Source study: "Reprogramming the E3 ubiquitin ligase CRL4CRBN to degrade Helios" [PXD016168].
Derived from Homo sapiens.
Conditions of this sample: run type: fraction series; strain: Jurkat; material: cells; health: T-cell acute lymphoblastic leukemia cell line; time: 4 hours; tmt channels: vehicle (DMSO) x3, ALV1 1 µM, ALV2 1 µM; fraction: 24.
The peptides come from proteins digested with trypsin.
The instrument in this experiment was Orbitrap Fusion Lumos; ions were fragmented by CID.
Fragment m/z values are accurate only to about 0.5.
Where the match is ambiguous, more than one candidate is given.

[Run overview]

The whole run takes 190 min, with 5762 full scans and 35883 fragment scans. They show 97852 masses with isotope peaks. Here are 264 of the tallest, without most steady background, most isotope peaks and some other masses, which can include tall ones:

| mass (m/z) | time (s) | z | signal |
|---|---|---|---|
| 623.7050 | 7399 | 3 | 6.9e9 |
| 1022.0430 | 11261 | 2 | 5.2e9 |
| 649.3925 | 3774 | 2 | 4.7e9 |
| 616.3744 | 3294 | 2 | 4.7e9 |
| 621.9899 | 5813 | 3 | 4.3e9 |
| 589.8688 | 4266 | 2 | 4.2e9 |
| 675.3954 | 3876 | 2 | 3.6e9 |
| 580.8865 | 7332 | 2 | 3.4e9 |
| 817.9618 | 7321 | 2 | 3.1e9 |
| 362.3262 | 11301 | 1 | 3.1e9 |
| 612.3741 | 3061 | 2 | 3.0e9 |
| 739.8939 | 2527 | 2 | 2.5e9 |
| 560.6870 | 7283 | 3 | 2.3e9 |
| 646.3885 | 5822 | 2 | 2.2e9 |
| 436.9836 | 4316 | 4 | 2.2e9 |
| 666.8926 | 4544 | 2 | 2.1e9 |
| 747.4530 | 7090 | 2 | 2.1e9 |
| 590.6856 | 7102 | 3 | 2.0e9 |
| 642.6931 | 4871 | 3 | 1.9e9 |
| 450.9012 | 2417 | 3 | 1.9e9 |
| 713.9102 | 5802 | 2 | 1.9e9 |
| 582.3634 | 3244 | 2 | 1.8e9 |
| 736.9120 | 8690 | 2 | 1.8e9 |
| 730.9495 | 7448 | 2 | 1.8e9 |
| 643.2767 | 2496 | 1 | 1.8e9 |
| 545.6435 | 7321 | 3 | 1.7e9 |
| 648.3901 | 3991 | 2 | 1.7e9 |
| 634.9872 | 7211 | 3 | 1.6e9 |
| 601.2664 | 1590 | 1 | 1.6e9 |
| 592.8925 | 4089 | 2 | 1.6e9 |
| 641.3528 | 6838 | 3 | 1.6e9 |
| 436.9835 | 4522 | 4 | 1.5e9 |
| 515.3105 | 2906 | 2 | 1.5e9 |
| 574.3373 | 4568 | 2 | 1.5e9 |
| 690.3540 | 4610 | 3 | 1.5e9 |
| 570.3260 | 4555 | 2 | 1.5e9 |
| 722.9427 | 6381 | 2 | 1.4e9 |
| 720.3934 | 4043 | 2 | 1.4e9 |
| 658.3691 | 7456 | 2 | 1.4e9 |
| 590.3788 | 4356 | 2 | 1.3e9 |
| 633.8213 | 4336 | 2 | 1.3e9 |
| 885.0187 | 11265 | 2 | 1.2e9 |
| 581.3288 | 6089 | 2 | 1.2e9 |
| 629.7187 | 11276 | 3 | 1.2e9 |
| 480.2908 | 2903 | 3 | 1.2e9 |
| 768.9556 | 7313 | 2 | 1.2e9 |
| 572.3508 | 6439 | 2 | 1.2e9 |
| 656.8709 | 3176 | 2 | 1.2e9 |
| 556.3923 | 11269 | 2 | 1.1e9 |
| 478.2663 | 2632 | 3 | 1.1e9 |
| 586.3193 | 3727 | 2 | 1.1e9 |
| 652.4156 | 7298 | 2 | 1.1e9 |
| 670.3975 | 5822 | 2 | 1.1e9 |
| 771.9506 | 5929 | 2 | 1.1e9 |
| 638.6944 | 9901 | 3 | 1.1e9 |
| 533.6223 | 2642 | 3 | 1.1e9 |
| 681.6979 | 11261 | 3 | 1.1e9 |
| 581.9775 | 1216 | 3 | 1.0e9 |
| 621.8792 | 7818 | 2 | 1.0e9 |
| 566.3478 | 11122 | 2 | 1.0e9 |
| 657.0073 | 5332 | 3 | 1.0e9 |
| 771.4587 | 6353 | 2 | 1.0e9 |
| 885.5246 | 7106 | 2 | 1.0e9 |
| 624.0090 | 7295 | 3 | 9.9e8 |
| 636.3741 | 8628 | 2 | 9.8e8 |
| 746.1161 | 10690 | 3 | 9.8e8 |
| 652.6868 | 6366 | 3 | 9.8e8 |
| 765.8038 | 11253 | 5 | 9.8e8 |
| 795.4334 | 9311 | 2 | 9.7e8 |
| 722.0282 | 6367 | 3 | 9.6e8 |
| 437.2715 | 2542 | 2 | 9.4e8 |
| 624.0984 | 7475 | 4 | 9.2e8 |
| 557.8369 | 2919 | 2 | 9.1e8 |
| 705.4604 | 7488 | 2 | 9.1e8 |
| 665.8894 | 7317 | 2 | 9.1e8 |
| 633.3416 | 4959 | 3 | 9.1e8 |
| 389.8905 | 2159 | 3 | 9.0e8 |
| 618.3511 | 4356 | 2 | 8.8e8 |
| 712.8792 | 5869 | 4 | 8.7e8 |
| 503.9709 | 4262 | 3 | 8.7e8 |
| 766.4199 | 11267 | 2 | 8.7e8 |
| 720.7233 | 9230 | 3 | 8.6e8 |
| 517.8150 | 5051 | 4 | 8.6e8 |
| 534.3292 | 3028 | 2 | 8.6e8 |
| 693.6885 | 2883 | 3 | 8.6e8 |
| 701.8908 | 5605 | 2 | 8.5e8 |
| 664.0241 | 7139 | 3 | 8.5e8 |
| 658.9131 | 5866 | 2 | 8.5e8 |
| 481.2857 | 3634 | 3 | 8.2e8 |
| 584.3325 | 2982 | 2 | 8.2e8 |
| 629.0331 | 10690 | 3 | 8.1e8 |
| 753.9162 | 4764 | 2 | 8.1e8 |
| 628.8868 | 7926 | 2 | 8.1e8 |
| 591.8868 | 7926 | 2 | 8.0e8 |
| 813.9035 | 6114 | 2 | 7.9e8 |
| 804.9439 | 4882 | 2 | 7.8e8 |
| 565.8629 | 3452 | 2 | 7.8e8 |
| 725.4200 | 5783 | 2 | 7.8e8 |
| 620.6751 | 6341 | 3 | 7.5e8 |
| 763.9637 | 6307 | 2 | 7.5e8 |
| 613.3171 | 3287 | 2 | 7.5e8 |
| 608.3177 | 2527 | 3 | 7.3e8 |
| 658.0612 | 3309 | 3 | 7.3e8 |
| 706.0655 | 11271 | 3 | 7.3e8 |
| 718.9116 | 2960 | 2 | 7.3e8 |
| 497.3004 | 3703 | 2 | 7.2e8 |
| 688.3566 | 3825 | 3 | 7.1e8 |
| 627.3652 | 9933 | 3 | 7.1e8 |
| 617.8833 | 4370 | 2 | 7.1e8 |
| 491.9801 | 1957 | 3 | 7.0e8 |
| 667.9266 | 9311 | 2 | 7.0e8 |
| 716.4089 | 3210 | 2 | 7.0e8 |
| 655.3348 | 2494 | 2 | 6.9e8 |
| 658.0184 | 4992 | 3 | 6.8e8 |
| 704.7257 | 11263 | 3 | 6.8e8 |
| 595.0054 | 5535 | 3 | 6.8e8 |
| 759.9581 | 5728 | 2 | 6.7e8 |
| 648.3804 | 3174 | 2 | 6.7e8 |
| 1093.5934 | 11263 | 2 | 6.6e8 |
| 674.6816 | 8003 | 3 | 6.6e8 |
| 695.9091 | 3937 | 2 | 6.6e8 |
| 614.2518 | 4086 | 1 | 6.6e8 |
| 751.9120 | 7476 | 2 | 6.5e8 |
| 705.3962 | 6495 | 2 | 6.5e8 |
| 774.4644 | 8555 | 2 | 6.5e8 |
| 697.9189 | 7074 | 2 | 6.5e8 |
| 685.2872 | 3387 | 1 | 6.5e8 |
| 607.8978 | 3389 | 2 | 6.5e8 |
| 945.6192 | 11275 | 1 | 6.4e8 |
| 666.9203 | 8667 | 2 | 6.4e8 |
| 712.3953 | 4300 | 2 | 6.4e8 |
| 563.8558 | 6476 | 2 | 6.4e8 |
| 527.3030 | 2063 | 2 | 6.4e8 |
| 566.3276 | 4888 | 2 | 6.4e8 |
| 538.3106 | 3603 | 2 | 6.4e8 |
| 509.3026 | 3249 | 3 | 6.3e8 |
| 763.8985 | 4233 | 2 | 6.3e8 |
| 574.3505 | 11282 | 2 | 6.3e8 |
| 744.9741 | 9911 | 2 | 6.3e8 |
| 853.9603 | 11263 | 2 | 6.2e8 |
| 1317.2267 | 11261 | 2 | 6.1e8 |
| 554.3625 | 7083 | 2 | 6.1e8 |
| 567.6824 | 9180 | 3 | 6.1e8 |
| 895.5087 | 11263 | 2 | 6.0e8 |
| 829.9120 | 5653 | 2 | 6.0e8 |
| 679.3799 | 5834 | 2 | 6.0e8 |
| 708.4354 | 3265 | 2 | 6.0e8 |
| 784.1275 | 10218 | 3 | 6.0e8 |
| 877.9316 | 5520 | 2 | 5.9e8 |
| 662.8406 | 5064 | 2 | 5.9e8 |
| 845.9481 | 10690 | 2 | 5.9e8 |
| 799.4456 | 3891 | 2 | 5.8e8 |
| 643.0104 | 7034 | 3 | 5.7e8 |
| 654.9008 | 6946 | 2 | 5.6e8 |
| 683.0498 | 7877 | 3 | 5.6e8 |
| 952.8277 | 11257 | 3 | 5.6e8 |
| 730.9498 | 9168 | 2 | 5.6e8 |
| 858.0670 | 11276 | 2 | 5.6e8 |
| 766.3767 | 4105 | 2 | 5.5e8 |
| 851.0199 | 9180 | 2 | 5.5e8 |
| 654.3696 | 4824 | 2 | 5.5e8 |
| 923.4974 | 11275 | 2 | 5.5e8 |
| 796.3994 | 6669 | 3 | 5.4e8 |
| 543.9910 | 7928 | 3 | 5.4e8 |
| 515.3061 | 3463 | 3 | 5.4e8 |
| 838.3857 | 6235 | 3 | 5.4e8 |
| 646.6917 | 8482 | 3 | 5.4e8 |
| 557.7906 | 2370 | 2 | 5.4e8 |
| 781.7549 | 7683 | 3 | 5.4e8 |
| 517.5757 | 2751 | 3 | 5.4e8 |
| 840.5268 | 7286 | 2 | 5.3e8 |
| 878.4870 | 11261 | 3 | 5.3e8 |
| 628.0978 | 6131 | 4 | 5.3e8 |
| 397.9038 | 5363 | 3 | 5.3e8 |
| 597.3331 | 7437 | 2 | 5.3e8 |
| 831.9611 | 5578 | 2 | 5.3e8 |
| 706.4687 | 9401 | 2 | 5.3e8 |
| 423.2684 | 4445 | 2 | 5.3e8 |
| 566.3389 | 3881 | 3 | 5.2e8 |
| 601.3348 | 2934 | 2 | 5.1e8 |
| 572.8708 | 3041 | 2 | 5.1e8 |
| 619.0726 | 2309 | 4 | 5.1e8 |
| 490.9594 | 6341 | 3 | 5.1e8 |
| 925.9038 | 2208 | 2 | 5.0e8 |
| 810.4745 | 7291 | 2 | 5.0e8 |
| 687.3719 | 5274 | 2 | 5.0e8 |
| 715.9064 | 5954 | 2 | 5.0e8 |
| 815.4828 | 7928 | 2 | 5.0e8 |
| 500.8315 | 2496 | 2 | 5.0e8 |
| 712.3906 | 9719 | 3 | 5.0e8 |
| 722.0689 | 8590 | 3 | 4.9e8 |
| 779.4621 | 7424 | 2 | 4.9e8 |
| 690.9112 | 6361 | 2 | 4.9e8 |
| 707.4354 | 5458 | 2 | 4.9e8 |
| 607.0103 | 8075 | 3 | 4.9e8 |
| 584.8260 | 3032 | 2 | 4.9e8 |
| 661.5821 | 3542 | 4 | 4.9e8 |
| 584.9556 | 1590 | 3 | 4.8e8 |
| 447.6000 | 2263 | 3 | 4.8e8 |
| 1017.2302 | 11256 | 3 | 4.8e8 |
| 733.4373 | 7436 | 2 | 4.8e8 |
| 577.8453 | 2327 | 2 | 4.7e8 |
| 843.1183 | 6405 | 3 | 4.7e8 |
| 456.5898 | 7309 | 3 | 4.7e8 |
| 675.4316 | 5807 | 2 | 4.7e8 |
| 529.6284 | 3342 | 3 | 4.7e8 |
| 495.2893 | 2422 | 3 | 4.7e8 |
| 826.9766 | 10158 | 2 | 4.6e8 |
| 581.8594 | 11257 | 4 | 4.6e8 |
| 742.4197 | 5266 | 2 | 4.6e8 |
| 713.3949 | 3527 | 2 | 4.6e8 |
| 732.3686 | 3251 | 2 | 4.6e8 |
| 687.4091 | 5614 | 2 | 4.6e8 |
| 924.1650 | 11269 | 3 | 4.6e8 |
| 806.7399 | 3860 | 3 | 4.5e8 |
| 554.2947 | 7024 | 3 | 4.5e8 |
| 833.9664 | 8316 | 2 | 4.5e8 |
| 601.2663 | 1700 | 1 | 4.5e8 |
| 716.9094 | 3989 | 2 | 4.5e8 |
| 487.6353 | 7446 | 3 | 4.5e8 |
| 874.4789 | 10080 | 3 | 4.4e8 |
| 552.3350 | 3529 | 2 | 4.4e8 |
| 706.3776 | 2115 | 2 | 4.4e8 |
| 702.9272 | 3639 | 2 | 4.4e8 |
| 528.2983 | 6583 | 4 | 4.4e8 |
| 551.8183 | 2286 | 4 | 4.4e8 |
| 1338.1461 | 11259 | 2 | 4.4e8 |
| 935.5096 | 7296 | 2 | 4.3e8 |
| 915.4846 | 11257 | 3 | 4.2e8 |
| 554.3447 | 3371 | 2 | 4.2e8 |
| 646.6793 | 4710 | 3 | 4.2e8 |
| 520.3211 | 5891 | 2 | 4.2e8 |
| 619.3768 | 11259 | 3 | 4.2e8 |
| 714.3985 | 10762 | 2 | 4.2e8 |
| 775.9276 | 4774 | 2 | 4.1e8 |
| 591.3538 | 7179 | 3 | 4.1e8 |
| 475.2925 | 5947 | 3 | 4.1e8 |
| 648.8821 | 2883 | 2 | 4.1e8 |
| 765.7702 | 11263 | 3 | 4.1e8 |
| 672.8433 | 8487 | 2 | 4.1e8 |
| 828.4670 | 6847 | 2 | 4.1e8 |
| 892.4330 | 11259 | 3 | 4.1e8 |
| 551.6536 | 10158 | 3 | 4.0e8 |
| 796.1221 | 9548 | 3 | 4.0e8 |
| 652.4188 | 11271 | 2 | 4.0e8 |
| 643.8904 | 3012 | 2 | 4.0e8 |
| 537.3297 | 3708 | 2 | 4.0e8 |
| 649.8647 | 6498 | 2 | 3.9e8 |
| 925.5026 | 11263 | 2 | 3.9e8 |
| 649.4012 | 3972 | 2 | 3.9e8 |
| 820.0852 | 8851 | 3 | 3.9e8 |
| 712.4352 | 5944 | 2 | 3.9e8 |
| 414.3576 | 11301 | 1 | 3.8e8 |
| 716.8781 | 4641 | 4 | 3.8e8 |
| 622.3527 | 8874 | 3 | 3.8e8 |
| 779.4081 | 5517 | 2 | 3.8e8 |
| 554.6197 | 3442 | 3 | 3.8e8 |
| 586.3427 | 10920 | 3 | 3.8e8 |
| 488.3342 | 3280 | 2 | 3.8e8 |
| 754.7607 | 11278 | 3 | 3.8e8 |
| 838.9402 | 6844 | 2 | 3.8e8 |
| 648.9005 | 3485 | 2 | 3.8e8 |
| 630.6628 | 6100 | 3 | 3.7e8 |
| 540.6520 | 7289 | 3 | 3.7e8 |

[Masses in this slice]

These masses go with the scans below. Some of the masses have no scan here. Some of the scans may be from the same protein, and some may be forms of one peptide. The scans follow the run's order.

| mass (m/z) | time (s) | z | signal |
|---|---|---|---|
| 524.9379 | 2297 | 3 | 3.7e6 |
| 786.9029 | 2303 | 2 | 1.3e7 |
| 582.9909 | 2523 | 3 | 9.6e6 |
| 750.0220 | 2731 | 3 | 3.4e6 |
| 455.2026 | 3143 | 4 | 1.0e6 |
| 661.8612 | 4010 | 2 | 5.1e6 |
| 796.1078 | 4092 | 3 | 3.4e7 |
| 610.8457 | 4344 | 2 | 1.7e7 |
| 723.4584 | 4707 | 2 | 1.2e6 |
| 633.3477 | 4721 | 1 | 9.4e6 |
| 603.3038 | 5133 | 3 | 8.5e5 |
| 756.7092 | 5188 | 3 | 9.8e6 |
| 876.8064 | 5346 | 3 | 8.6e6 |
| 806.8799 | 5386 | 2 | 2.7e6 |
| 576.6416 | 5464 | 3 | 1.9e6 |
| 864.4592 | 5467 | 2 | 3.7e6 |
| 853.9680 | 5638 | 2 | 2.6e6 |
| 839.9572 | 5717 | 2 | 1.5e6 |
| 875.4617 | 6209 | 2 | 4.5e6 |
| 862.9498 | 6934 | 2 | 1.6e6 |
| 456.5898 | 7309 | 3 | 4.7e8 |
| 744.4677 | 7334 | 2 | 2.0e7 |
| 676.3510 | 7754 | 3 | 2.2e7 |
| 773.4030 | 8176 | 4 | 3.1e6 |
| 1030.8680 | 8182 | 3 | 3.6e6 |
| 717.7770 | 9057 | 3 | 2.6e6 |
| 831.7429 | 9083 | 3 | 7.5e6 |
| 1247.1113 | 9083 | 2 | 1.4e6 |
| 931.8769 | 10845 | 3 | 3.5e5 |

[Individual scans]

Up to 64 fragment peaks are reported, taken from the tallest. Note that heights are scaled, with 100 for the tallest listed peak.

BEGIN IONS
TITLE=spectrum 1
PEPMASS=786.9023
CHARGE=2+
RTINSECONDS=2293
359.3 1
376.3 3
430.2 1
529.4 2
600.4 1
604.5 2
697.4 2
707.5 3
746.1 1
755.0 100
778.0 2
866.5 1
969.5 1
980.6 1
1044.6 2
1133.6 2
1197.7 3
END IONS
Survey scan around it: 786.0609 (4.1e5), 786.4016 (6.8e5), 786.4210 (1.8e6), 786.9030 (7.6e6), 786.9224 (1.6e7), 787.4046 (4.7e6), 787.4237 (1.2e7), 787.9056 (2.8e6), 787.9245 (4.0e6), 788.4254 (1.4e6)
Suggested sequence: (+229.16)-AYQDM(+15.99)DIDK(+229.16), fairly confident, 90%
Peak identities:
| m/z | ion |
|---|---|
| 376.3 | y1 |
| 604.5 | y3 |
| 707.5 | b4 |
| 969.5 | b6 |
| 1197.7 | b8 |

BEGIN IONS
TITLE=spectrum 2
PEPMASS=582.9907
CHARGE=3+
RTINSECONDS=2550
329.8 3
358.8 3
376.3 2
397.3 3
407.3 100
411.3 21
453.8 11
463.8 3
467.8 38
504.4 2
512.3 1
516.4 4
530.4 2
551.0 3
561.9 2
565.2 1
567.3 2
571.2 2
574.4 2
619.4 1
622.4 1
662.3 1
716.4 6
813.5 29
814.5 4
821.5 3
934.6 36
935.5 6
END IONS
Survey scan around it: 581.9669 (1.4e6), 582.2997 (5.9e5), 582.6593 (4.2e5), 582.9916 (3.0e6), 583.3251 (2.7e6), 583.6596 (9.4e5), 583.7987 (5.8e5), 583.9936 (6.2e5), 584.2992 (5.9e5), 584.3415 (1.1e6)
Suggested sequence: (+229.16)-YHQYIPPDQK(+229.16), confident, 99%
Peak identities:
| m/z | ion |
|---|---|
| 329.8 | b3++ |
| 358.8 | y4++ |
| 376.3 | y1 |
| 407.3 | y5++ |
| 411.3 | b4++ |
| 463.8 | y6++ |
| 467.8 | b5++ |
| 504.4 | y2 |
| 516.4 | b6++ |
| 619.4 | y3 |
| 716.4 | y4 |
| 813.5 | y5 |
| 814.5 | y5 iso1 |
| 821.5 | b4 |
| 934.6 | b5 |
| 935.5 | b5 iso1 |

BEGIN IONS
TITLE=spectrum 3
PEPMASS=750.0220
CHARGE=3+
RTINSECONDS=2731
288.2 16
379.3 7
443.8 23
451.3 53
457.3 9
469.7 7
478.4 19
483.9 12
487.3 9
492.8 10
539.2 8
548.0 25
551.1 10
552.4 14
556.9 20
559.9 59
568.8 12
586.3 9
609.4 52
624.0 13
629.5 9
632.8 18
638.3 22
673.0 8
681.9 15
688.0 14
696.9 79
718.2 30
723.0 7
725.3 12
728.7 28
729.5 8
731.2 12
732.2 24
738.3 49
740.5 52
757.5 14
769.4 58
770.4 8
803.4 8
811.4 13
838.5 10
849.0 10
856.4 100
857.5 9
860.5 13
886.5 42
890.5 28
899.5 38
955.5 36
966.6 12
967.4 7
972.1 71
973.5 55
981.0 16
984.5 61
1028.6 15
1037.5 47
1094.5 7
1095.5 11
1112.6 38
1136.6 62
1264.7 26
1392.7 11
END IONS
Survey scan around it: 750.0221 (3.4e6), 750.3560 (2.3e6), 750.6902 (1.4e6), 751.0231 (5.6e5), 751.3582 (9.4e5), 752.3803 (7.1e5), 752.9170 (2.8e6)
Suggested sequence: (+229.16)-VQEGNESYQQSC(+57.02)GTYLR, confident, 99%
Peak identities:
| m/z | ion |
|---|---|
| 288.2 | y2 |
| 379.3 | b5++ |
| 443.8 | b6++ |
| 451.3 | y3 |
| 457.3 | b2 |
| 483.9 | y8-H2O++ |
| 487.3 | b7++ |
| 492.8 | y8++ |
| 548.0 | y9-H2O++ |
| 552.4 | y4 |
| 556.9 | y9++ |
| 559.9 | b8-H2O++ |
| 568.8 | b8++ |
| 586.3 | b3 |
| 609.4 | y5 |
| 624.0 | b9-H2O++ |
| 629.5 | y10-H2O++ |
| 632.8 | b9++ |
| 638.3 | y10++ |
| 673.0 | y11-H2O++ |
| 681.9 | y11++ |
| 688.0 | b10-H2O++ |
| 696.9 | b10++ |
| 740.5 | b11++ |
| 757.5 | b5 |
| 769.4 | y6 |
| 770.4 | y6 iso1 |
| 803.4 | y13++ |
| 811.4 | b12-H2O++ |
| 838.5 | y7-H2O |
| 849.0 | b13++ |
| 856.4 | y7 |
| 857.5 | y7 iso1 |
| 886.5 | b6 |
| 890.5 | b14-H2O++ |
| 899.5 | b14++ |
| 955.5 | b7-H2O |
| 972.1 | b15-H2O++ |
| 973.5 | b7 |
| 981.0 | b15++ |
| 984.5 | y8 |
| 1028.6 | b16-H2O++ |
| 1037.5 | b16++ |
| 1094.5 | y9-H2O |
| 1095.5 | y9-NH3 |
| 1112.6 | y9 |
| 1136.6 | b8 |
| 1264.7 | b9 |
| 1392.7 | b10 |

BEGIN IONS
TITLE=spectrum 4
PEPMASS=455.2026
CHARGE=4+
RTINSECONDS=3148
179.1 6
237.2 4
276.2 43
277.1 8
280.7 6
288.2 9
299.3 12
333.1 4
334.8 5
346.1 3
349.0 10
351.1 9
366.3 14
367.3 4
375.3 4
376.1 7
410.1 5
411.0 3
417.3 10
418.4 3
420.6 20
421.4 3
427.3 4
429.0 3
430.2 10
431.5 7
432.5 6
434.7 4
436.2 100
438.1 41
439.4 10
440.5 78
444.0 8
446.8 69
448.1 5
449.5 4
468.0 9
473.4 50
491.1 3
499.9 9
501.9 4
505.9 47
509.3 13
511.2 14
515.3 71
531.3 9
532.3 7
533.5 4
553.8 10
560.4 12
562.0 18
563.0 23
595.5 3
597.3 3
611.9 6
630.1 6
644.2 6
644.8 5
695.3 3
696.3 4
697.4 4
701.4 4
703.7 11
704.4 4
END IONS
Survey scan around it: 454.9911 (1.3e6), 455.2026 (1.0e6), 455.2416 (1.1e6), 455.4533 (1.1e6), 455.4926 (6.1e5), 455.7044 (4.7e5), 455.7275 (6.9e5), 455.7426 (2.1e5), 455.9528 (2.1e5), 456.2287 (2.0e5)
Suggested sequence: (+229.16)-HDDVYFDHFHPC(+57.02), fairly confident, 95%
Peak identities:
| m/z | ion |
|---|---|
| 179.1 | y1 |
| 276.2 | y2 |
| 299.3 | b3++ |
| 430.2 | b5++ |
| 515.3 | b10+++ |
| 560.4 | y4 |
| 562.0 | y8++ |
| 597.3 | b3 |
| 696.3 | b4 |
| 697.4 | y5 |
| 703.7 | b9++ |

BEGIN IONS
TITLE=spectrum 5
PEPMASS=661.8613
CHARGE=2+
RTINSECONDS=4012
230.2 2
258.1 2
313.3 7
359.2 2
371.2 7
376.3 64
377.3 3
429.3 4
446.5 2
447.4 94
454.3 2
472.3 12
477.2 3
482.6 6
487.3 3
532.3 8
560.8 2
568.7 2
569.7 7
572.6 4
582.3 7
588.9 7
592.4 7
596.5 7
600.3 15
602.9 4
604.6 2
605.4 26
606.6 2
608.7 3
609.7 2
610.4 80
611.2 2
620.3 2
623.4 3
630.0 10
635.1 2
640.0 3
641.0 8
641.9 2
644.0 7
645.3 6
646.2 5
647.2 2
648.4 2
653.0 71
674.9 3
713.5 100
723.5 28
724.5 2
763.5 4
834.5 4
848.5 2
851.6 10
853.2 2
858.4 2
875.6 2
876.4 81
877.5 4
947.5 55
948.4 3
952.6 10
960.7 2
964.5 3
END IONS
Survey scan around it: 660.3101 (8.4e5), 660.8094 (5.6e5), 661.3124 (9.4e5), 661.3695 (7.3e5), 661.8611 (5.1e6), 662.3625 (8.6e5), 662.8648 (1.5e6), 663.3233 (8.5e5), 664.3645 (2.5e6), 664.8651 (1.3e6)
Suggested sequence: (+42.01)-AAGETQLYAK(+229.16), confident, 99%
Peak identities:
| m/z | ion |
|---|---|
| 371.2 | b4 |
| 376.3 | y1 |
| 377.3 | y1 iso1 |
| 429.3 | y2-H2O |
| 447.4 | y2 |
| 454.3 | b5-H2O |
| 472.3 | b5 |
| 582.3 | b6-H2O |
| 600.3 | b6 |
| 605.4 | y9++ |
| 610.4 | y3 |
| 653.0 | prec-H2O++ |
| 713.5 | b7 |
| 723.5 | y4 |
| 724.5 | y4 iso1 |
| 834.5 | y5-NH3 |
| 851.6 | y5 |
| 858.4 | b8-H2O |
| 876.4 | b8 |
| 877.5 | b8 iso1 |
| 947.5 | b9 |
| 948.4 | b9 iso1 |
| 952.6 | y6 |

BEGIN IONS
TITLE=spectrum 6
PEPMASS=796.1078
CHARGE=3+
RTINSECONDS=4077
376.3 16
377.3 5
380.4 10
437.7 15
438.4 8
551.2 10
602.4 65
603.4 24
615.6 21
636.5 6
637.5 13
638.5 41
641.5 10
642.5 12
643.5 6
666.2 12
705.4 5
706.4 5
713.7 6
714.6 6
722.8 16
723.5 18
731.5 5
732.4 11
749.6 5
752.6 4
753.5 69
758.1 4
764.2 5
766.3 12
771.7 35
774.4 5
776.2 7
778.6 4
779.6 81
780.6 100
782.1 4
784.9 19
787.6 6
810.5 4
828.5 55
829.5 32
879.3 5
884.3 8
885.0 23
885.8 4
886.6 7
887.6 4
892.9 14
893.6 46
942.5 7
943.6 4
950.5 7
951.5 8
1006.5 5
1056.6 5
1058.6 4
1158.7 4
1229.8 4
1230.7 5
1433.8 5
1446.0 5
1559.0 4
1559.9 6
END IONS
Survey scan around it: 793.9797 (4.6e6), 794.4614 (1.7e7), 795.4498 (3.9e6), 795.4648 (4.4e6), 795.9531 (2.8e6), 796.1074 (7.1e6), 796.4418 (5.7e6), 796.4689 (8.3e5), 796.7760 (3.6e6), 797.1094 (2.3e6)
Suggested sequence: (+229.16)-K(+229.16)GDDLLETNNPEPEK(+229.16), confident, 99%
Peak identities:
| m/z | ion |
|---|---|
| 376.3 | y1 |
| 377.3 | y1 iso1 |
| 380.4 | b3++ |
| 437.7 | b4++ |
| 551.2 | b6++ |
| 602.4 | y3 |
| 603.4 | y3 iso1 |
| 615.6 | b7++ |
| 666.2 | b8++ |
| 722.8 | b9++ |
| 779.6 | b10++ |
| 810.5 | y5-H2O |
| 828.5 | y5 |
| 829.5 | y5 iso1 |
| 892.9 | b12++ |
| 942.5 | y6 |
| 943.6 | y6 iso1 |
| 1056.6 | y7 |
| 1229.8 | b7 |
| 1559.0 | b10 |

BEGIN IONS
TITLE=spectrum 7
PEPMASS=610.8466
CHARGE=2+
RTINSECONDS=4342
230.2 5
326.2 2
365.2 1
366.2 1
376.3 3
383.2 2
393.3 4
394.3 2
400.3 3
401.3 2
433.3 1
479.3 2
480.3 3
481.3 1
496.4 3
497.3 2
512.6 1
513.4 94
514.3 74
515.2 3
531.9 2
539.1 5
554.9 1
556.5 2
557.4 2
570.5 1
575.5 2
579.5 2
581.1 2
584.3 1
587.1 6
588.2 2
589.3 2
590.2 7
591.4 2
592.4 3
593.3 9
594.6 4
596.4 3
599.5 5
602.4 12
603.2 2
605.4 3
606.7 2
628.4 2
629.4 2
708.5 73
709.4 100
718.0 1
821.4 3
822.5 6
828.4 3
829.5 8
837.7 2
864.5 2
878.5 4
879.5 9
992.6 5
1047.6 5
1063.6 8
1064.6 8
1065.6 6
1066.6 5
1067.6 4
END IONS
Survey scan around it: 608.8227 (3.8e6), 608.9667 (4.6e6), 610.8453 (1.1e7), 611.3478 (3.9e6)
Suggested sequence: (+229.16)-YSIDIGPAR, confident, 99%
Peak identities:
| m/z | ion |
|---|---|
| 326.2 | y3-NH3 |
| 383.2 | y4-NH3 |
| 393.3 | b1 |
| 400.3 | y4 |
| 480.3 | b2 |
| 481.3 | b2 iso1 |
| 496.4 | y5-NH3 |
| 513.4 | y5 |
| 575.5 | b3-H2O |
| 593.3 | b3 |
| 708.5 | b4 |
| 821.4 | b5 |
| 828.4 | y8 |
| 878.5 | b6 |

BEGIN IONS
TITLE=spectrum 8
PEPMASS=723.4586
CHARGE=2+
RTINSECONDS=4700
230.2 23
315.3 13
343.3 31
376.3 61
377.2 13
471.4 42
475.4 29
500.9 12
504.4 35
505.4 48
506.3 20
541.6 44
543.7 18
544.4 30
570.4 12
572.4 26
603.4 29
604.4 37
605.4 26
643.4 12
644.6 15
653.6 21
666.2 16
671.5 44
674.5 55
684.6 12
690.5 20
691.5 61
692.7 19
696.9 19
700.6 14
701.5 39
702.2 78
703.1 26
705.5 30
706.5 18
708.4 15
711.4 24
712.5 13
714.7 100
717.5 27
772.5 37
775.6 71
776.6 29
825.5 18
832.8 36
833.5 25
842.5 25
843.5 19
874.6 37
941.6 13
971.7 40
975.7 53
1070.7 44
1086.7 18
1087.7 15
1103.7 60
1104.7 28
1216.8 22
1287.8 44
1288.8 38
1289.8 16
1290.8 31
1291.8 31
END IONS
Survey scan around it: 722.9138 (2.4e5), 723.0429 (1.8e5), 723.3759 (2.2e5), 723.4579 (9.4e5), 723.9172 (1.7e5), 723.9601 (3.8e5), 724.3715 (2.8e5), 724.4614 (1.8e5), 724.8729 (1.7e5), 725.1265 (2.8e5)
Suggested sequence: (+229.16)-LQTVTAQVK(+229.16), confident, 99%
Peak identities:
| m/z | ion |
|---|---|
| 315.3 | a1 |
| 343.3 | b1 |
| 376.3 | y1 |
| 377.2 | y1 iso1 |
| 471.4 | b2 |
| 475.4 | y2 |
| 544.4 | a3 |
| 572.4 | b3 |
| 603.4 | y3 |
| 671.5 | b4 |
| 674.5 | y4 |
| 714.7 | prec-H2O++ |
| 772.5 | b5 |
| 775.6 | y5 |
| 776.6 | y5 iso1 |
| 825.5 | b6-H2O |
| 874.6 | y6 |
| 971.7 | b7 |
| 975.7 | y7 |
| 1070.7 | b8 |
| 1086.7 | y8-NH3 |
| 1087.7 | y8-NH3 iso1 |
| 1103.7 | y8 |
| 1104.7 | y8 iso1 |

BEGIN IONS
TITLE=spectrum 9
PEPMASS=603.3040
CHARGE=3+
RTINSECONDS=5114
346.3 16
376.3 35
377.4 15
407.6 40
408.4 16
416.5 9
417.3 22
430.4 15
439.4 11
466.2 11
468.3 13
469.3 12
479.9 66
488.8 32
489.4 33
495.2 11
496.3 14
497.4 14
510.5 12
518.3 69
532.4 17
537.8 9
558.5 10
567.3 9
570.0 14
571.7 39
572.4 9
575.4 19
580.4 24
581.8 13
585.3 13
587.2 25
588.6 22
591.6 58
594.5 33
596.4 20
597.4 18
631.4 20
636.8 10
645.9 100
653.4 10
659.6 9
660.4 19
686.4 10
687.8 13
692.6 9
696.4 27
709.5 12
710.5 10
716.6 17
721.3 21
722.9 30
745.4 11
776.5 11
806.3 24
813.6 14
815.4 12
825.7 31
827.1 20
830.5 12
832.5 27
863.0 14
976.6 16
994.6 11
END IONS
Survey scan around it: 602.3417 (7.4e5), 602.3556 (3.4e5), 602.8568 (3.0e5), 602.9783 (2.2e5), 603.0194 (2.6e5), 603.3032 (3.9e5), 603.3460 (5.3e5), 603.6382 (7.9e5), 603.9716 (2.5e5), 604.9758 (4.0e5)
Suggested sequence: (+229.16)-EAC(+57.02)WTVSNITAGNR, confident, 99%
Peak identities:
| m/z | ion |
|---|---|
| 346.3 | y3 |
| 417.3 | y4 |
| 430.4 | b2 |
| 518.3 | y5 |
| 532.4 | b7++ |
| 631.4 | y6 |
| 645.9 | b9++ |
| 696.4 | b10++ |
| 722.9 | b11-H2O++ |
| 745.4 | y7 |
| 776.5 | b4 |
| 832.5 | y8 |
| 976.6 | b6 |

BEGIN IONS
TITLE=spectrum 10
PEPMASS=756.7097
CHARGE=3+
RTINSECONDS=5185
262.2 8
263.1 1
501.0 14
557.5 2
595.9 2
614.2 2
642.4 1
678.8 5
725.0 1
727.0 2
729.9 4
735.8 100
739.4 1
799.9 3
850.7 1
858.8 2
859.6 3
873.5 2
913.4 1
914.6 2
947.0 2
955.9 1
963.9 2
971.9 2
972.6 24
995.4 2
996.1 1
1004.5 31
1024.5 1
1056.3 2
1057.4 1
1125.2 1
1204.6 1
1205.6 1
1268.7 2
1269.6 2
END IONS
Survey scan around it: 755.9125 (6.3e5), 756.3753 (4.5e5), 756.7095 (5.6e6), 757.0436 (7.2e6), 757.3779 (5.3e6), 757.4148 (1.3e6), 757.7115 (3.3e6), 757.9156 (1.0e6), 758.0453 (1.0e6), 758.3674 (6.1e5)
Suggested sequence: (+229.16)-EQIREDILENQFM(+15.99)DSR, confident, 99%
Peak identities:
| m/z | ion |
|---|---|
| 262.2 | y2 |
| 501.0 | b6++ |
| 678.8 | b9++ |
| 735.8 | b10++ |
| 799.9 | b11++ |
| 972.6 | a6 |

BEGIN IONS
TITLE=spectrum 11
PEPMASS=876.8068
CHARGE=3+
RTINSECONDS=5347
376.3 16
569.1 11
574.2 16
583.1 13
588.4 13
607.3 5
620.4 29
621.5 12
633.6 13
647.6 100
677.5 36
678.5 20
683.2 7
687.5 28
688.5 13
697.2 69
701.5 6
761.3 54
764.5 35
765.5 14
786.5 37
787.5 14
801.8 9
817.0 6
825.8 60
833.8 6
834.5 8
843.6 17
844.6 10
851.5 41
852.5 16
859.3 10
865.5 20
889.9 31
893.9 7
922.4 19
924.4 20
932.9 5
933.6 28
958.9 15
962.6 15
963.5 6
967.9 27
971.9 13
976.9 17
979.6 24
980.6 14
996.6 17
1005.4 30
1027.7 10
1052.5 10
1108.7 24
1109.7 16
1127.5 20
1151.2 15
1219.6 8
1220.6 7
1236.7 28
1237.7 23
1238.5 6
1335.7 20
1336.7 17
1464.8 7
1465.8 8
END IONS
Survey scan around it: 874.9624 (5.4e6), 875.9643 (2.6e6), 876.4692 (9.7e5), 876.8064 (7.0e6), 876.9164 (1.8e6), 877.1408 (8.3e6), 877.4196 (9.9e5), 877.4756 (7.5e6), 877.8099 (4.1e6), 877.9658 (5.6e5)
Suggested sequence: (+229.16)-VTSAVVGPSHEVQEQSSGPFK(+229.16), confident, 99%
Peak identities:
| m/z | ion |
|---|---|
| 376.3 | y1 |
| 583.1 | b10++ |
| 588.4 | b4 |
| 620.4 | y3 |
| 621.5 | y3 iso1 |
| 647.6 | b11++ |
| 677.5 | y4 |
| 678.5 | y4 iso1 |
| 687.5 | b5 |
| 688.5 | b5 iso1 |
| 697.2 | b12++ |
| 761.3 | b13++ |
| 764.5 | y5 |
| 765.5 | y5 iso1 |
| 786.5 | b6 |
| 787.5 | b6 iso1 |
| 801.8 | y12++ |
| 825.8 | b14++ |
| 834.5 | y6-NH3 |
| 843.6 | b7 |
| 844.6 | b7 iso1 |
| 851.5 | y6 |
| 852.5 | y6 iso1 |
| 889.9 | b15++ |
| 893.9 | y14++ |
| 932.9 | b16++ |
| 962.6 | y7-NH3 or y16-H2O++ |
| 971.9 | y16++ |
| 976.9 | b17++ |
| 979.6 | y7 |
| 980.6 | y7 iso1 |
| 1005.4 | b18++ |
| 1027.7 | b9 |
| 1108.7 | y8 |
| 1109.7 | y8 iso1 |
| 1127.5 | b20++ |
| 1236.7 | y9 |
| 1237.7 | y9 iso1 |
| 1335.7 | y10 |
| 1336.7 | y10 iso1 |
| 1464.8 | y11 |

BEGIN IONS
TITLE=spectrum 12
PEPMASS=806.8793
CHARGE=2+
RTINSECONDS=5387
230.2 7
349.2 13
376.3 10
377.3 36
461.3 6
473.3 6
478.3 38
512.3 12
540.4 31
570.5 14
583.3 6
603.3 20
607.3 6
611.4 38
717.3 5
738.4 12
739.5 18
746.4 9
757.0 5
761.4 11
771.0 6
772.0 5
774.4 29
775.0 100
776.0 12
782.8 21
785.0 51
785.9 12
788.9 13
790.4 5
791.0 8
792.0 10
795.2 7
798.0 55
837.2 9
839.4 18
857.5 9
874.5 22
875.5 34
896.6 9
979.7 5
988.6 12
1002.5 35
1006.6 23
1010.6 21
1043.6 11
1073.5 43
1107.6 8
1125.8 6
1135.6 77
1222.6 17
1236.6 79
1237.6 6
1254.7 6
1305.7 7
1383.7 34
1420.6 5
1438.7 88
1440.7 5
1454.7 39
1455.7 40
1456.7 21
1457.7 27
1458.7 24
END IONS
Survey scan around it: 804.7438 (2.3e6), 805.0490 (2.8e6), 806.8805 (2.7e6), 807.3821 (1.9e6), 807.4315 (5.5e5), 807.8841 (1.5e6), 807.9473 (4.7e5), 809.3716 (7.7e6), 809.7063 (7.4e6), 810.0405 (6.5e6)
Suggested sequence: (+229.16)-FYAYTMESTDR, confident, 99%
Peak identities:
| m/z | ion |
|---|---|
| 349.2 | a1 |
| 377.3 | b1 |
| 461.3 | y4-NH3 |
| 478.3 | y4 |
| 512.3 | a2 |
| 540.4 | b2 |
| 583.3 | a3 |
| 607.3 | y5 |
| 611.4 | b3 |
| 738.4 | y6 |
| 746.4 | a4 |
| 774.4 | b4 |
| 798.0 | prec-H2O++ |
| 839.4 | y7 |
| 857.5 | b5-H2O |
| 875.5 | b5 |
| 988.6 | b6-H2O |
| 1002.5 | y8 |
| 1006.6 | b6 |
| 1073.5 | y9 |
| 1107.6 | a7 |
| 1135.6 | b7 |
| 1222.6 | b8 |
| 1236.6 | y10 |
| 1237.6 | y10 iso1 |
| 1305.7 | b9-H2O |
| 1420.6 | b10-H2O |
| 1438.7 | b10 |

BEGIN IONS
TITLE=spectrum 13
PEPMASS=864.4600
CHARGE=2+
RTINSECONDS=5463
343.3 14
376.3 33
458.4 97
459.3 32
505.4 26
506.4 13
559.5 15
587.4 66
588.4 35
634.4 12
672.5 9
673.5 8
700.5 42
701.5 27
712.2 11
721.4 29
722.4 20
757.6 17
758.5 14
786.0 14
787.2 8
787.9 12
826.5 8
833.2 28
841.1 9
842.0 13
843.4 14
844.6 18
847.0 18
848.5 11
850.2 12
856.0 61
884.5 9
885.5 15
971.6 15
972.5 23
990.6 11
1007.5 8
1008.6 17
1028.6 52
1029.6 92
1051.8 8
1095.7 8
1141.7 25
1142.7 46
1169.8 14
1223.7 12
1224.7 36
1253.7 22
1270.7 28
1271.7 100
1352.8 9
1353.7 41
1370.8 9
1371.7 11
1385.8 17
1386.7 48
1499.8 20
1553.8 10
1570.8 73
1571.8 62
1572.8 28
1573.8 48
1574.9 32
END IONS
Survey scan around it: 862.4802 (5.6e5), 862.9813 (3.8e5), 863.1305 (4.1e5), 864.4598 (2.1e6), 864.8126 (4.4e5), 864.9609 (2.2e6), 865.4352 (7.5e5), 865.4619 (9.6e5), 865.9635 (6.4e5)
Suggested sequence: (+229.16)-LDEIGSYSEEK(+229.16), confident, 99%
Peak identities:
| m/z | ion |
|---|---|
| 343.3 | b1 |
| 376.3 | y1 |
| 458.4 | b2 |
| 459.3 | b2 iso1 |
| 505.4 | y2 |
| 559.5 | a3 |
| 587.4 | b3 |
| 634.4 | y3 |
| 672.5 | a4 |
| 700.5 | b4 |
| 721.4 | y4 |
| 757.6 | b5 |
| 826.5 | b6-H2O |
| 844.6 | b6 |
| 884.5 | y5 |
| 971.6 | y6 |
| 1007.5 | b7 |
| 1028.6 | y7 |
| 1141.7 | y8 |
| 1223.7 | b9 |
| 1253.7 | y9-NH3 |
| 1270.7 | y9 |
| 1352.8 | b10 |
| 1385.8 | y10 |

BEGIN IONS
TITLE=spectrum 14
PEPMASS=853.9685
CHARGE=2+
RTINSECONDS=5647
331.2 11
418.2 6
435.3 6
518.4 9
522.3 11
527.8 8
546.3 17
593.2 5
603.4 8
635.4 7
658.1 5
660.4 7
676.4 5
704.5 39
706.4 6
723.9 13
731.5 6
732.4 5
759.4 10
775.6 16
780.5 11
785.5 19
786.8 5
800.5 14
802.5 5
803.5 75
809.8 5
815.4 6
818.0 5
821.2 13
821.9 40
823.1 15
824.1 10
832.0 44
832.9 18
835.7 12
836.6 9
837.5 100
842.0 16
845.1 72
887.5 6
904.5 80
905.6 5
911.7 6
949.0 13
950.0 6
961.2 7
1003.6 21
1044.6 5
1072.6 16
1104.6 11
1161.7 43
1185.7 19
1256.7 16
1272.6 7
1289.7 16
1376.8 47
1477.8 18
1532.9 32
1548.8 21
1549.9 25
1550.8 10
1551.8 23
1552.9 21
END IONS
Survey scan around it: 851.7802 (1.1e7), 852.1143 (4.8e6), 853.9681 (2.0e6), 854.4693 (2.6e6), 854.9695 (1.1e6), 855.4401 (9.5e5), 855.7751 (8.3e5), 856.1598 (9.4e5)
Suggested sequence: (+229.16)-TSQGTVPTALAFER, confident, 99%
Peak identities:
| m/z | ion |
|---|---|
| 331.2 | b1 |
| 418.2 | b2 |
| 518.4 | a3 |
| 522.3 | y4 |
| 546.3 | b3 |
| 603.4 | b4 |
| 635.4 | y5 |
| 676.4 | a5 |
| 704.5 | b5 |
| 706.4 | y6 |
| 775.6 | a6 |
| 785.5 | b6-H2O |
| 803.5 | b6 |
| 845.1 | prec-H2O++ |
| 887.5 | y8-NH3 |
| 904.5 | y8 |
| 905.6 | y8 iso1 |
| 1003.6 | y9 |
| 1044.6 | a9 |
| 1072.6 | b9 |
| 1104.6 | y10 |
| 1161.7 | y11 |
| 1185.7 | b10 |
| 1256.7 | b11 |
| 1272.6 | y12-NH3 |
| 1289.7 | y12 |
| 1376.8 | y13 |
| 1532.9 | b13 |

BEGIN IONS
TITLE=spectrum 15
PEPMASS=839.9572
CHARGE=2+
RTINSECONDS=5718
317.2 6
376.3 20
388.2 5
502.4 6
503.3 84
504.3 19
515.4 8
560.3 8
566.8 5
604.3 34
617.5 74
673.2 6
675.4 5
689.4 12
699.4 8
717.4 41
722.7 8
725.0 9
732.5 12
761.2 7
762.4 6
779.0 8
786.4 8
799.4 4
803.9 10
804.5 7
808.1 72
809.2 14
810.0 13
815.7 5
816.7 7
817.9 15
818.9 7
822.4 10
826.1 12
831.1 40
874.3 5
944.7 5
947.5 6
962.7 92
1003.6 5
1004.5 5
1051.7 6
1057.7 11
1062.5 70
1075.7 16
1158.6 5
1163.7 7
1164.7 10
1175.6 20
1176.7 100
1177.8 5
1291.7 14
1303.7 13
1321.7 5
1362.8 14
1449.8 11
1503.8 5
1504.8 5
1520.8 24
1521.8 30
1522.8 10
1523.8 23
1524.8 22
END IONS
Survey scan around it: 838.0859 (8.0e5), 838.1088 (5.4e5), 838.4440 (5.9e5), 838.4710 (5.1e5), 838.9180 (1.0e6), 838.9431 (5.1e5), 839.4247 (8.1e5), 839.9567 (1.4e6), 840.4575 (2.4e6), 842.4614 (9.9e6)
Suggested sequence: (+229.16)-SAQEFAVDPEK(+229.16), fairly confident, 95%
Peak identities:
| m/z | ion |
|---|---|
| 317.2 | b1 |
| 376.3 | y1 |
| 388.2 | b2 |
| 617.5 | a4 |
| 699.4 | y4-H2O |
| 717.4 | y4 |
| 799.4 | y5-NH3 |
| 831.1 | prec-H2O++ |
| 944.7 | b7-H2O |
| 962.7 | b7 |
| 1163.7 | y8 |
| 1291.7 | y9 |
| 1303.7 | b10 |
| 1362.8 | y10 |

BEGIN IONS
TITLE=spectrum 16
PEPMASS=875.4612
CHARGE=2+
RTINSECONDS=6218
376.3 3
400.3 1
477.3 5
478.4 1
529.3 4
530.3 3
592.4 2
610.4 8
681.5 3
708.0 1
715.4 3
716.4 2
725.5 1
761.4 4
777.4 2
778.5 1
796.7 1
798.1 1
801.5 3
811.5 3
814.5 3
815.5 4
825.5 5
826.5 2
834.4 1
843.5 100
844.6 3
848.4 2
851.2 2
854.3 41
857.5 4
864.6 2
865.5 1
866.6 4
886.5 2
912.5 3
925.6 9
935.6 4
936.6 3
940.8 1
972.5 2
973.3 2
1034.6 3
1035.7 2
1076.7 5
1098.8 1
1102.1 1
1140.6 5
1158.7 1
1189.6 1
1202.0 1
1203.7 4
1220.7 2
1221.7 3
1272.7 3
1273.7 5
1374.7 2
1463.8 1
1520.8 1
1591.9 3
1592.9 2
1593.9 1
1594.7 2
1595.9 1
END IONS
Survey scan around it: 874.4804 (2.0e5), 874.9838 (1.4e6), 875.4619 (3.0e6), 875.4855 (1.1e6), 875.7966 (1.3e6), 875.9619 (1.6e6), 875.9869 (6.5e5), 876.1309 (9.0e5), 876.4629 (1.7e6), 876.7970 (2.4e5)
Suggested sequence: (+229.16)-GM(+15.99)IYDSLDYAK(+229.16), leaning, 80%
Peak identities:
| m/z | ion |
|---|---|
| 376.3 | y1 |
| 529.3 | b3-H2O |
| 610.4 | y3 |
| 725.5 | y4 |
| 825.5 | b5 |
| 826.5 | b5 iso1 |
| 866.6 | prec-H2O++ |
| 912.5 | b6 |
| 925.6 | y6 |
| 1140.6 | b8 |
| 1203.7 | y8 |
| 1374.7 | b10 |

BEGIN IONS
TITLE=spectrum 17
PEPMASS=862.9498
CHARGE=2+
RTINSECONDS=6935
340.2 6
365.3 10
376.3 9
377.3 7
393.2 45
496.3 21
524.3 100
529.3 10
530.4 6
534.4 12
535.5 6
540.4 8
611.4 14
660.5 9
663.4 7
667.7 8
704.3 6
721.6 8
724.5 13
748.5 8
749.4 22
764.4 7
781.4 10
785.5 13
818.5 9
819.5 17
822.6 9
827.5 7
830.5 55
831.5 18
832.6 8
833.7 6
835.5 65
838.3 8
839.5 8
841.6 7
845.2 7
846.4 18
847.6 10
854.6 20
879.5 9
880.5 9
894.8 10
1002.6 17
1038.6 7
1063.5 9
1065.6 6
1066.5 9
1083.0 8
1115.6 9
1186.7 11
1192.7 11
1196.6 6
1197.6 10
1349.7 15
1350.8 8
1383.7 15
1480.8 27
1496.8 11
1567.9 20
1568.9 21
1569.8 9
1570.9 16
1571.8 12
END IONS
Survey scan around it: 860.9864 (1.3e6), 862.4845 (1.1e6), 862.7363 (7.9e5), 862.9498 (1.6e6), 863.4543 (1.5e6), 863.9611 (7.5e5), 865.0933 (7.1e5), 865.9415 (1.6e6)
Suggested sequence: (+229.16)-LGEMWSEQ(+0.98)SAK(+229.16), fairly confident, 95%
Peak identities:
| m/z | ion |
|---|---|
| 376.3 | y1 |
| 524.3 | y7-H2O++ |
| 529.3 | b3 |
| 534.4 | y3 |
| 660.5 | b4 |
| 846.4 | b5 |
| 847.6 | b5 iso1 |
| 879.5 | y6 |
| 1065.6 | y7 |
| 1196.6 | y8 |
| 1349.7 | b10 |
| 1350.8 | b10 iso1 |

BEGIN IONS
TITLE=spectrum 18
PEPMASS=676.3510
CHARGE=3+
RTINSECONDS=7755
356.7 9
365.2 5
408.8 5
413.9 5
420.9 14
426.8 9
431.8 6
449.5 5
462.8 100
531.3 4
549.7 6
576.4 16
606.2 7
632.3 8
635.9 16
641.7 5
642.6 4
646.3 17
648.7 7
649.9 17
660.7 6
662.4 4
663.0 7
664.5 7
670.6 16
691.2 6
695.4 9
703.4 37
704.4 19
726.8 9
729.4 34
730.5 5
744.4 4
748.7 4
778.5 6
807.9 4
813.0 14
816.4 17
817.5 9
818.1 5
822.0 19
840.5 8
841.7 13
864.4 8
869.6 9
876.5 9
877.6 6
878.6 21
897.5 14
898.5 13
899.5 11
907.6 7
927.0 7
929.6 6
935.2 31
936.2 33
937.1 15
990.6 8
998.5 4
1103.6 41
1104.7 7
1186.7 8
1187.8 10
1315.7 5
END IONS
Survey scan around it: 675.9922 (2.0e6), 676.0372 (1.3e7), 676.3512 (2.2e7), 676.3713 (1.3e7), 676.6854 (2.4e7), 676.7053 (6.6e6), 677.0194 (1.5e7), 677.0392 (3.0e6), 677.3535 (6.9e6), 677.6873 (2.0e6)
Suggested sequence: (+229.16)-YYRPDLNFPC(+57.02)SLPR, confident, 99%
Peak identities:
| m/z | ion |
|---|---|
| 356.7 | b3++ |
| 462.8 | b5++ |
| 576.4 | b7++ |
| 632.3 | y5 |
| 670.6 | prec-H2O+++ |
| 695.4 | b3-NH3 |
| 729.4 | y6 |
| 730.5 | y6 iso1 |
| 778.5 | b10++ |
| 813.0 | b11-H2O++ |
| 818.1 | y13++ |
| 822.0 | b11++ |
| 869.6 | b12-H2O++ |
| 876.5 | y7 |
| 877.6 | y7 iso1 |
| 878.6 | b12++ |
| 927.0 | b13++ |
| 990.6 | y8 |
| 1103.6 | y9 |
| 1104.7 | y9 iso1 |
| 1315.7 | y11 |

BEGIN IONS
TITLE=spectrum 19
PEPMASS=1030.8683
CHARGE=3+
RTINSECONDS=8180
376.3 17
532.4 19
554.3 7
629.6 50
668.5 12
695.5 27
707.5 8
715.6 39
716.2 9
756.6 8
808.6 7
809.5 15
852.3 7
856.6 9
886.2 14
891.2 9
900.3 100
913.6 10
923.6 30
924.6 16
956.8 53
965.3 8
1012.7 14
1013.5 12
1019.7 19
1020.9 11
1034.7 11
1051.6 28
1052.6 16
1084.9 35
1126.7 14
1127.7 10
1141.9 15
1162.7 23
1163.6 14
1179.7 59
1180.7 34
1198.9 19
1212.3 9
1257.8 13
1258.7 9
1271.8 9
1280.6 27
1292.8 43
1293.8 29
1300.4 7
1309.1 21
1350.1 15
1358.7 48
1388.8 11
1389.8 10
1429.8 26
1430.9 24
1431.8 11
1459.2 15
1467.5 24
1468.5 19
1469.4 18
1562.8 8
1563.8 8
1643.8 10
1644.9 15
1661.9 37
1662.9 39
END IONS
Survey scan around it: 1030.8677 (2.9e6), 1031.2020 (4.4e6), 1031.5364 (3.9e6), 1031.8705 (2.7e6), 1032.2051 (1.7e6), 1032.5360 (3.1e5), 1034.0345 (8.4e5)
Suggested sequence: (+229.16)-PNLNSTGVNMMSSVHLQQNNYGVK(+229.16), confident, 99%
Peak identities:
| m/z | ion |
|---|---|
| 376.3 | y1 |
| 532.4 | y3 |
| 554.3 | b3 |
| 629.6 | b10++ |
| 668.5 | b4 |
| 695.5 | y4 |
| 715.6 | y10++ |
| 809.5 | y5 |
| 852.3 | y13++ |
| 856.6 | b6 |
| 891.2 | b15-H2O++ |
| 900.3 | b15++ |
| 913.6 | b7 |
| 923.6 | y6 |
| 924.6 | y6 iso1 |
| 956.8 | b16++ |
| 1012.7 | b8 |
| 1034.7 | y7-NH3 |
| 1051.6 | y7 |
| 1052.6 | y7 iso1 |
| 1084.9 | b18++ |
| 1126.7 | b9 |
| 1127.7 | b9 iso1 |
| 1141.9 | b19++ |
| 1162.7 | y8-NH3 |
| 1163.6 | y8-NH3 iso1 |
| 1179.7 | y8 |
| 1180.7 | y8 iso1 |
| 1198.9 | b20++ |
| 1212.3 | y20++ |
| 1257.8 | b10 |
| 1258.7 | b10 iso1 |
| 1280.6 | b21++ |
| 1292.8 | y9 |
| 1293.8 | y9 iso1 |
| 1309.1 | b22++ |
| 1388.8 | b11 |
| 1389.8 | b11 iso1 |
| 1429.8 | y10 |
| 1430.9 | y10 iso1 |
| 1562.8 | b13 |
| 1563.8 | b13 iso1 |
| 1643.8 | b14-H2O |
| 1644.9 | b14-NH3 |
| 1661.9 | b14 |
| 1662.9 | b14 iso1 |

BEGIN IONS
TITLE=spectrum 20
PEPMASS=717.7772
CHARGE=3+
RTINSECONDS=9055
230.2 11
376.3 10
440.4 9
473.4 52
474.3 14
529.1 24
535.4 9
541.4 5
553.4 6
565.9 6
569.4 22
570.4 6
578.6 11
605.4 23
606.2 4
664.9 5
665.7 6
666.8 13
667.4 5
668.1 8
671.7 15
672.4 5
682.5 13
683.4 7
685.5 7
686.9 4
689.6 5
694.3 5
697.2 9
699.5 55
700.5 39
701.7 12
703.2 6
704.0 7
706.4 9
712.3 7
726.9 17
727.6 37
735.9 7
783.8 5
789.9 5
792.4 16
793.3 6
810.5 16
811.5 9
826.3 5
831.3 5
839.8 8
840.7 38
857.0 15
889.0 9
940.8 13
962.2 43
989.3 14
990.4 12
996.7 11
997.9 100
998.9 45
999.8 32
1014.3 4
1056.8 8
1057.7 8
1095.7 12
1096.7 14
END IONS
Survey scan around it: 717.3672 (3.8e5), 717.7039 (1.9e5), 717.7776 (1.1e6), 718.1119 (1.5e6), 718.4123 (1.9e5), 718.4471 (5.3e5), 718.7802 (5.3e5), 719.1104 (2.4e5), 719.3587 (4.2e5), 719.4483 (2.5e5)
Suggested sequence: no reliable match

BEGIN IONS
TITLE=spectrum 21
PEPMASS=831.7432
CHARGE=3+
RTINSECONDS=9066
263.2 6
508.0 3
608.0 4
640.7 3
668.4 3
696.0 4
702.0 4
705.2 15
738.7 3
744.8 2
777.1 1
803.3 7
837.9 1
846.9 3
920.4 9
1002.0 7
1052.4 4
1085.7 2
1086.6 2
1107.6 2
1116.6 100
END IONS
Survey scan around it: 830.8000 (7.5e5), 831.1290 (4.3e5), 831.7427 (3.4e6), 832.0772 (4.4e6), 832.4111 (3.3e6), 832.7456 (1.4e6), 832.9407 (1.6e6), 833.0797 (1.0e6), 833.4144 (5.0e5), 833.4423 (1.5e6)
Suggested sequence: (+229.16)-ERPGSEEPPAEPVSFYTQPF, fairly confident, 90%
Peak identities:
| m/z | ion |
|---|---|
| 263.2 | y2 |
| 508.0 | b7++ |
| 640.7 | b10++ |
| 696.0 | b11-H2O++ |
| 705.2 | b11++ |
| 803.3 | b13++ |
| 846.9 | b14++ |
| 920.4 | b15++ |
| 1002.0 | b16++ |
| 1052.4 | b17++ |
| 1085.7 | y9 |

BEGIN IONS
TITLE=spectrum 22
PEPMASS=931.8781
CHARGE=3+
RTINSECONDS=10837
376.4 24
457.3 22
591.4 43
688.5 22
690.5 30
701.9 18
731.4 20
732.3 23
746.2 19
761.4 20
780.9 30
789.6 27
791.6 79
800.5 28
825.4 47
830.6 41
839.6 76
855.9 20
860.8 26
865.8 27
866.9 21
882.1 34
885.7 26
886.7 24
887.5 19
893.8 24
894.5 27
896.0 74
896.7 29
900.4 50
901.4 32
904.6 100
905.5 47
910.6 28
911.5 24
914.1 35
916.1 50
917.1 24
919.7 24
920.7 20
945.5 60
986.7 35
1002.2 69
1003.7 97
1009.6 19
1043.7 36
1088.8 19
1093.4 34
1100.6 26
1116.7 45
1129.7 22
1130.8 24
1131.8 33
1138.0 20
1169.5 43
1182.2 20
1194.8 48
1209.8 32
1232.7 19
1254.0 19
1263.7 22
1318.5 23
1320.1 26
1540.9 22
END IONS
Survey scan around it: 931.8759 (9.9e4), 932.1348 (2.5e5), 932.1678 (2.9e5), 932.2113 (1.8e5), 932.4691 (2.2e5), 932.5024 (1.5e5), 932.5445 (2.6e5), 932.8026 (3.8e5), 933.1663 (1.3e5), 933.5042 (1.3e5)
Suggested sequence: (+229.16)-GVAPPTLITDSTGTHLVLTVTNK(+229.16), confident, 99%
Peak identities:
| m/z | ion |
|---|---|
| 376.4 | y1 |
| 457.3 | b3 |
| 591.4 | y3 |
| 690.5 | y4 |
| 791.6 | y5 |
| 800.5 | y13++ |
| 830.6 | b15-H2O++ or y22-H2O+++ |
| 839.6 | b15++ |
| 896.0 | b16++ |
| 904.6 | y6 |
| 905.5 | y6 iso1 |
| 945.5 | b17++ |
| 986.7 | y7-NH3 |
| 1002.2 | b18++ |
| 1003.7 | y7 |
| 1043.7 | b19-H2O++ |
| 1093.4 | b20-H2O++ |
| 1116.7 | y8 |
| 1169.5 | y20++ |
| 1194.8 | b10 |
| 1209.8 | b22++ |
| 1540.9 | b14 |

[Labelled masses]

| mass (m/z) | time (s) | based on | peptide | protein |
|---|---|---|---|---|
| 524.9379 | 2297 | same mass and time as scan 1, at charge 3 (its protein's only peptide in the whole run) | (+229.16)-AYQDM(+15.99)DIDK(+229.16) | CHMP4A (rests on one peptide) |
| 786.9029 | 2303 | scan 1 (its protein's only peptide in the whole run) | (+229.16)-AYQDM(+15.99)DIDK(+229.16) | CHMP4A (rests on one peptide) |
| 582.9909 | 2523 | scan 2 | (+229.16)-YHQYIPPDQK(+229.16) | MRTFA (or a close relative) |
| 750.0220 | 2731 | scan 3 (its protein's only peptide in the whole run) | (+229.16)-VQEGNESYQQSC(+57.02)GTYLR | CD79A (rests on one peptide) |
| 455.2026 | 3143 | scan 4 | (+229.16)-HDDVYFDHFHPC(+57.02) | DDX60L |
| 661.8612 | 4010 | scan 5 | (+42.01)-AAGETQLYAK(+229.16) | UBASH3A |
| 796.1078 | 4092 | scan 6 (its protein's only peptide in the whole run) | (+229.16)-K(+229.16)GDDLLETNNPEPEK(+229.16) | TGS1 (rests on one peptide) |
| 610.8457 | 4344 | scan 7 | (+229.16)-YSIDIGPAR | DDX60L |
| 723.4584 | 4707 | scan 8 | (+229.16)-LQTVTAQVK(+229.16) | HMGXB3 |
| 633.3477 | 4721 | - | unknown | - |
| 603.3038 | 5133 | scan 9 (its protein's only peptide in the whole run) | (+229.16)-EAC(+57.02)WTVSNITAGNR | KPNA5 (rests on one peptide) |
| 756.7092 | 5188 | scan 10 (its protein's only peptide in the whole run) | (+229.16)-EQIREDILENQFM(+15.99)DSR | GSTM2 (rests on one peptide) |
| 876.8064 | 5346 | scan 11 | (+229.16)-VTSAVVGPSHEVQEQSSGPFK(+229.16) | QSER1 |
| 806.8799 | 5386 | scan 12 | (+229.16)-FYAYTMESTDR | DDX60L |
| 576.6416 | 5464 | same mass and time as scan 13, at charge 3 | (+229.16)-LDEIGSYSEEK(+229.16) | HMGXB3 |
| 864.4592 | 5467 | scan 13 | (+229.16)-LDEIGSYSEEK(+229.16) | HMGXB3 |
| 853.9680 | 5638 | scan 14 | (+229.16)-TSQGTVPTALAFER | QSER1 |
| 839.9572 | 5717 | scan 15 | (+229.16)-SAQEFAVDPEK(+229.16) | QSER1 |
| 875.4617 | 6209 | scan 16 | (+229.16)-GM(+15.99)IYDSLDYAK(+229.16) (uncertain) | RPS24, if the peptide is right |
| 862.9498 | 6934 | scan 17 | (+229.16)-LGEMWSEQ(+0.98)SAK(+229.16) | HMGB2 |
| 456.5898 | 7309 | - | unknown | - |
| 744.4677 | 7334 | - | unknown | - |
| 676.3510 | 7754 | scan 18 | (+229.16)-YYRPDLNFPC(+57.02)SLPR | UBASH3A |
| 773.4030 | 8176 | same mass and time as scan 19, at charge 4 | (+229.16)-PNLNSTGVNMMSSVHLQQNNYGVK(+229.16) | ADNP |
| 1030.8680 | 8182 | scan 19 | (+229.16)-PNLNSTGVNMMSSVHLQQNNYGVK(+229.16) | ADNP |
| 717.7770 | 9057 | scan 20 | unknown | - |
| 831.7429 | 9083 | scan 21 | (+229.16)-ERPGSEEPPAEPVSFYTQPF | RNPEP |
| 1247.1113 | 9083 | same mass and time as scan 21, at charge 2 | (+229.16)-ERPGSEEPPAEPVSFYTQPF | RNPEP |
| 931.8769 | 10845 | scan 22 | (+229.16)-GVAPPTLITDSTGTHLVLTVTNK(+229.16) | MRTFA |

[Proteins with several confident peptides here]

- Scans 2 and 22: 2 peptides of Myocardin-related transcription factor A (MRTFA, Q969V6). These scans cover residues 238-247 and 652-674 of its 931 residues. 1 of the peptides could also come from a close relative.
- Scans 4, 7 and 12: 3 peptides of Probable ATP-dependent RNA helicase DDX60-like (DDX60L, Q5H9U9). These scans cover residues 185-195, 709-717 and 975-986 of its 1706 residues.
- Scans 5 and 18: 2 peptides of Ubiquitin-associated and SH3 domain-containing protein A (UBASH3A, P57075). These scans cover residues 2-11 and 426-439 of its 661 residues.
- Scans 8 and 13: 2 peptides of HMG domain-containing protein 3 (HMGXB3, Q12766). These scans cover residues 778-786 and 1000-1010 of its 1292 residues.
- Scans 11, 14 and 15: 3 peptides of Glutamine and serine-rich protein 1 (QSER1, Q2KHR3). These scans cover residues 104-117, 958-978 and 1655-1665 of its 1735 residues.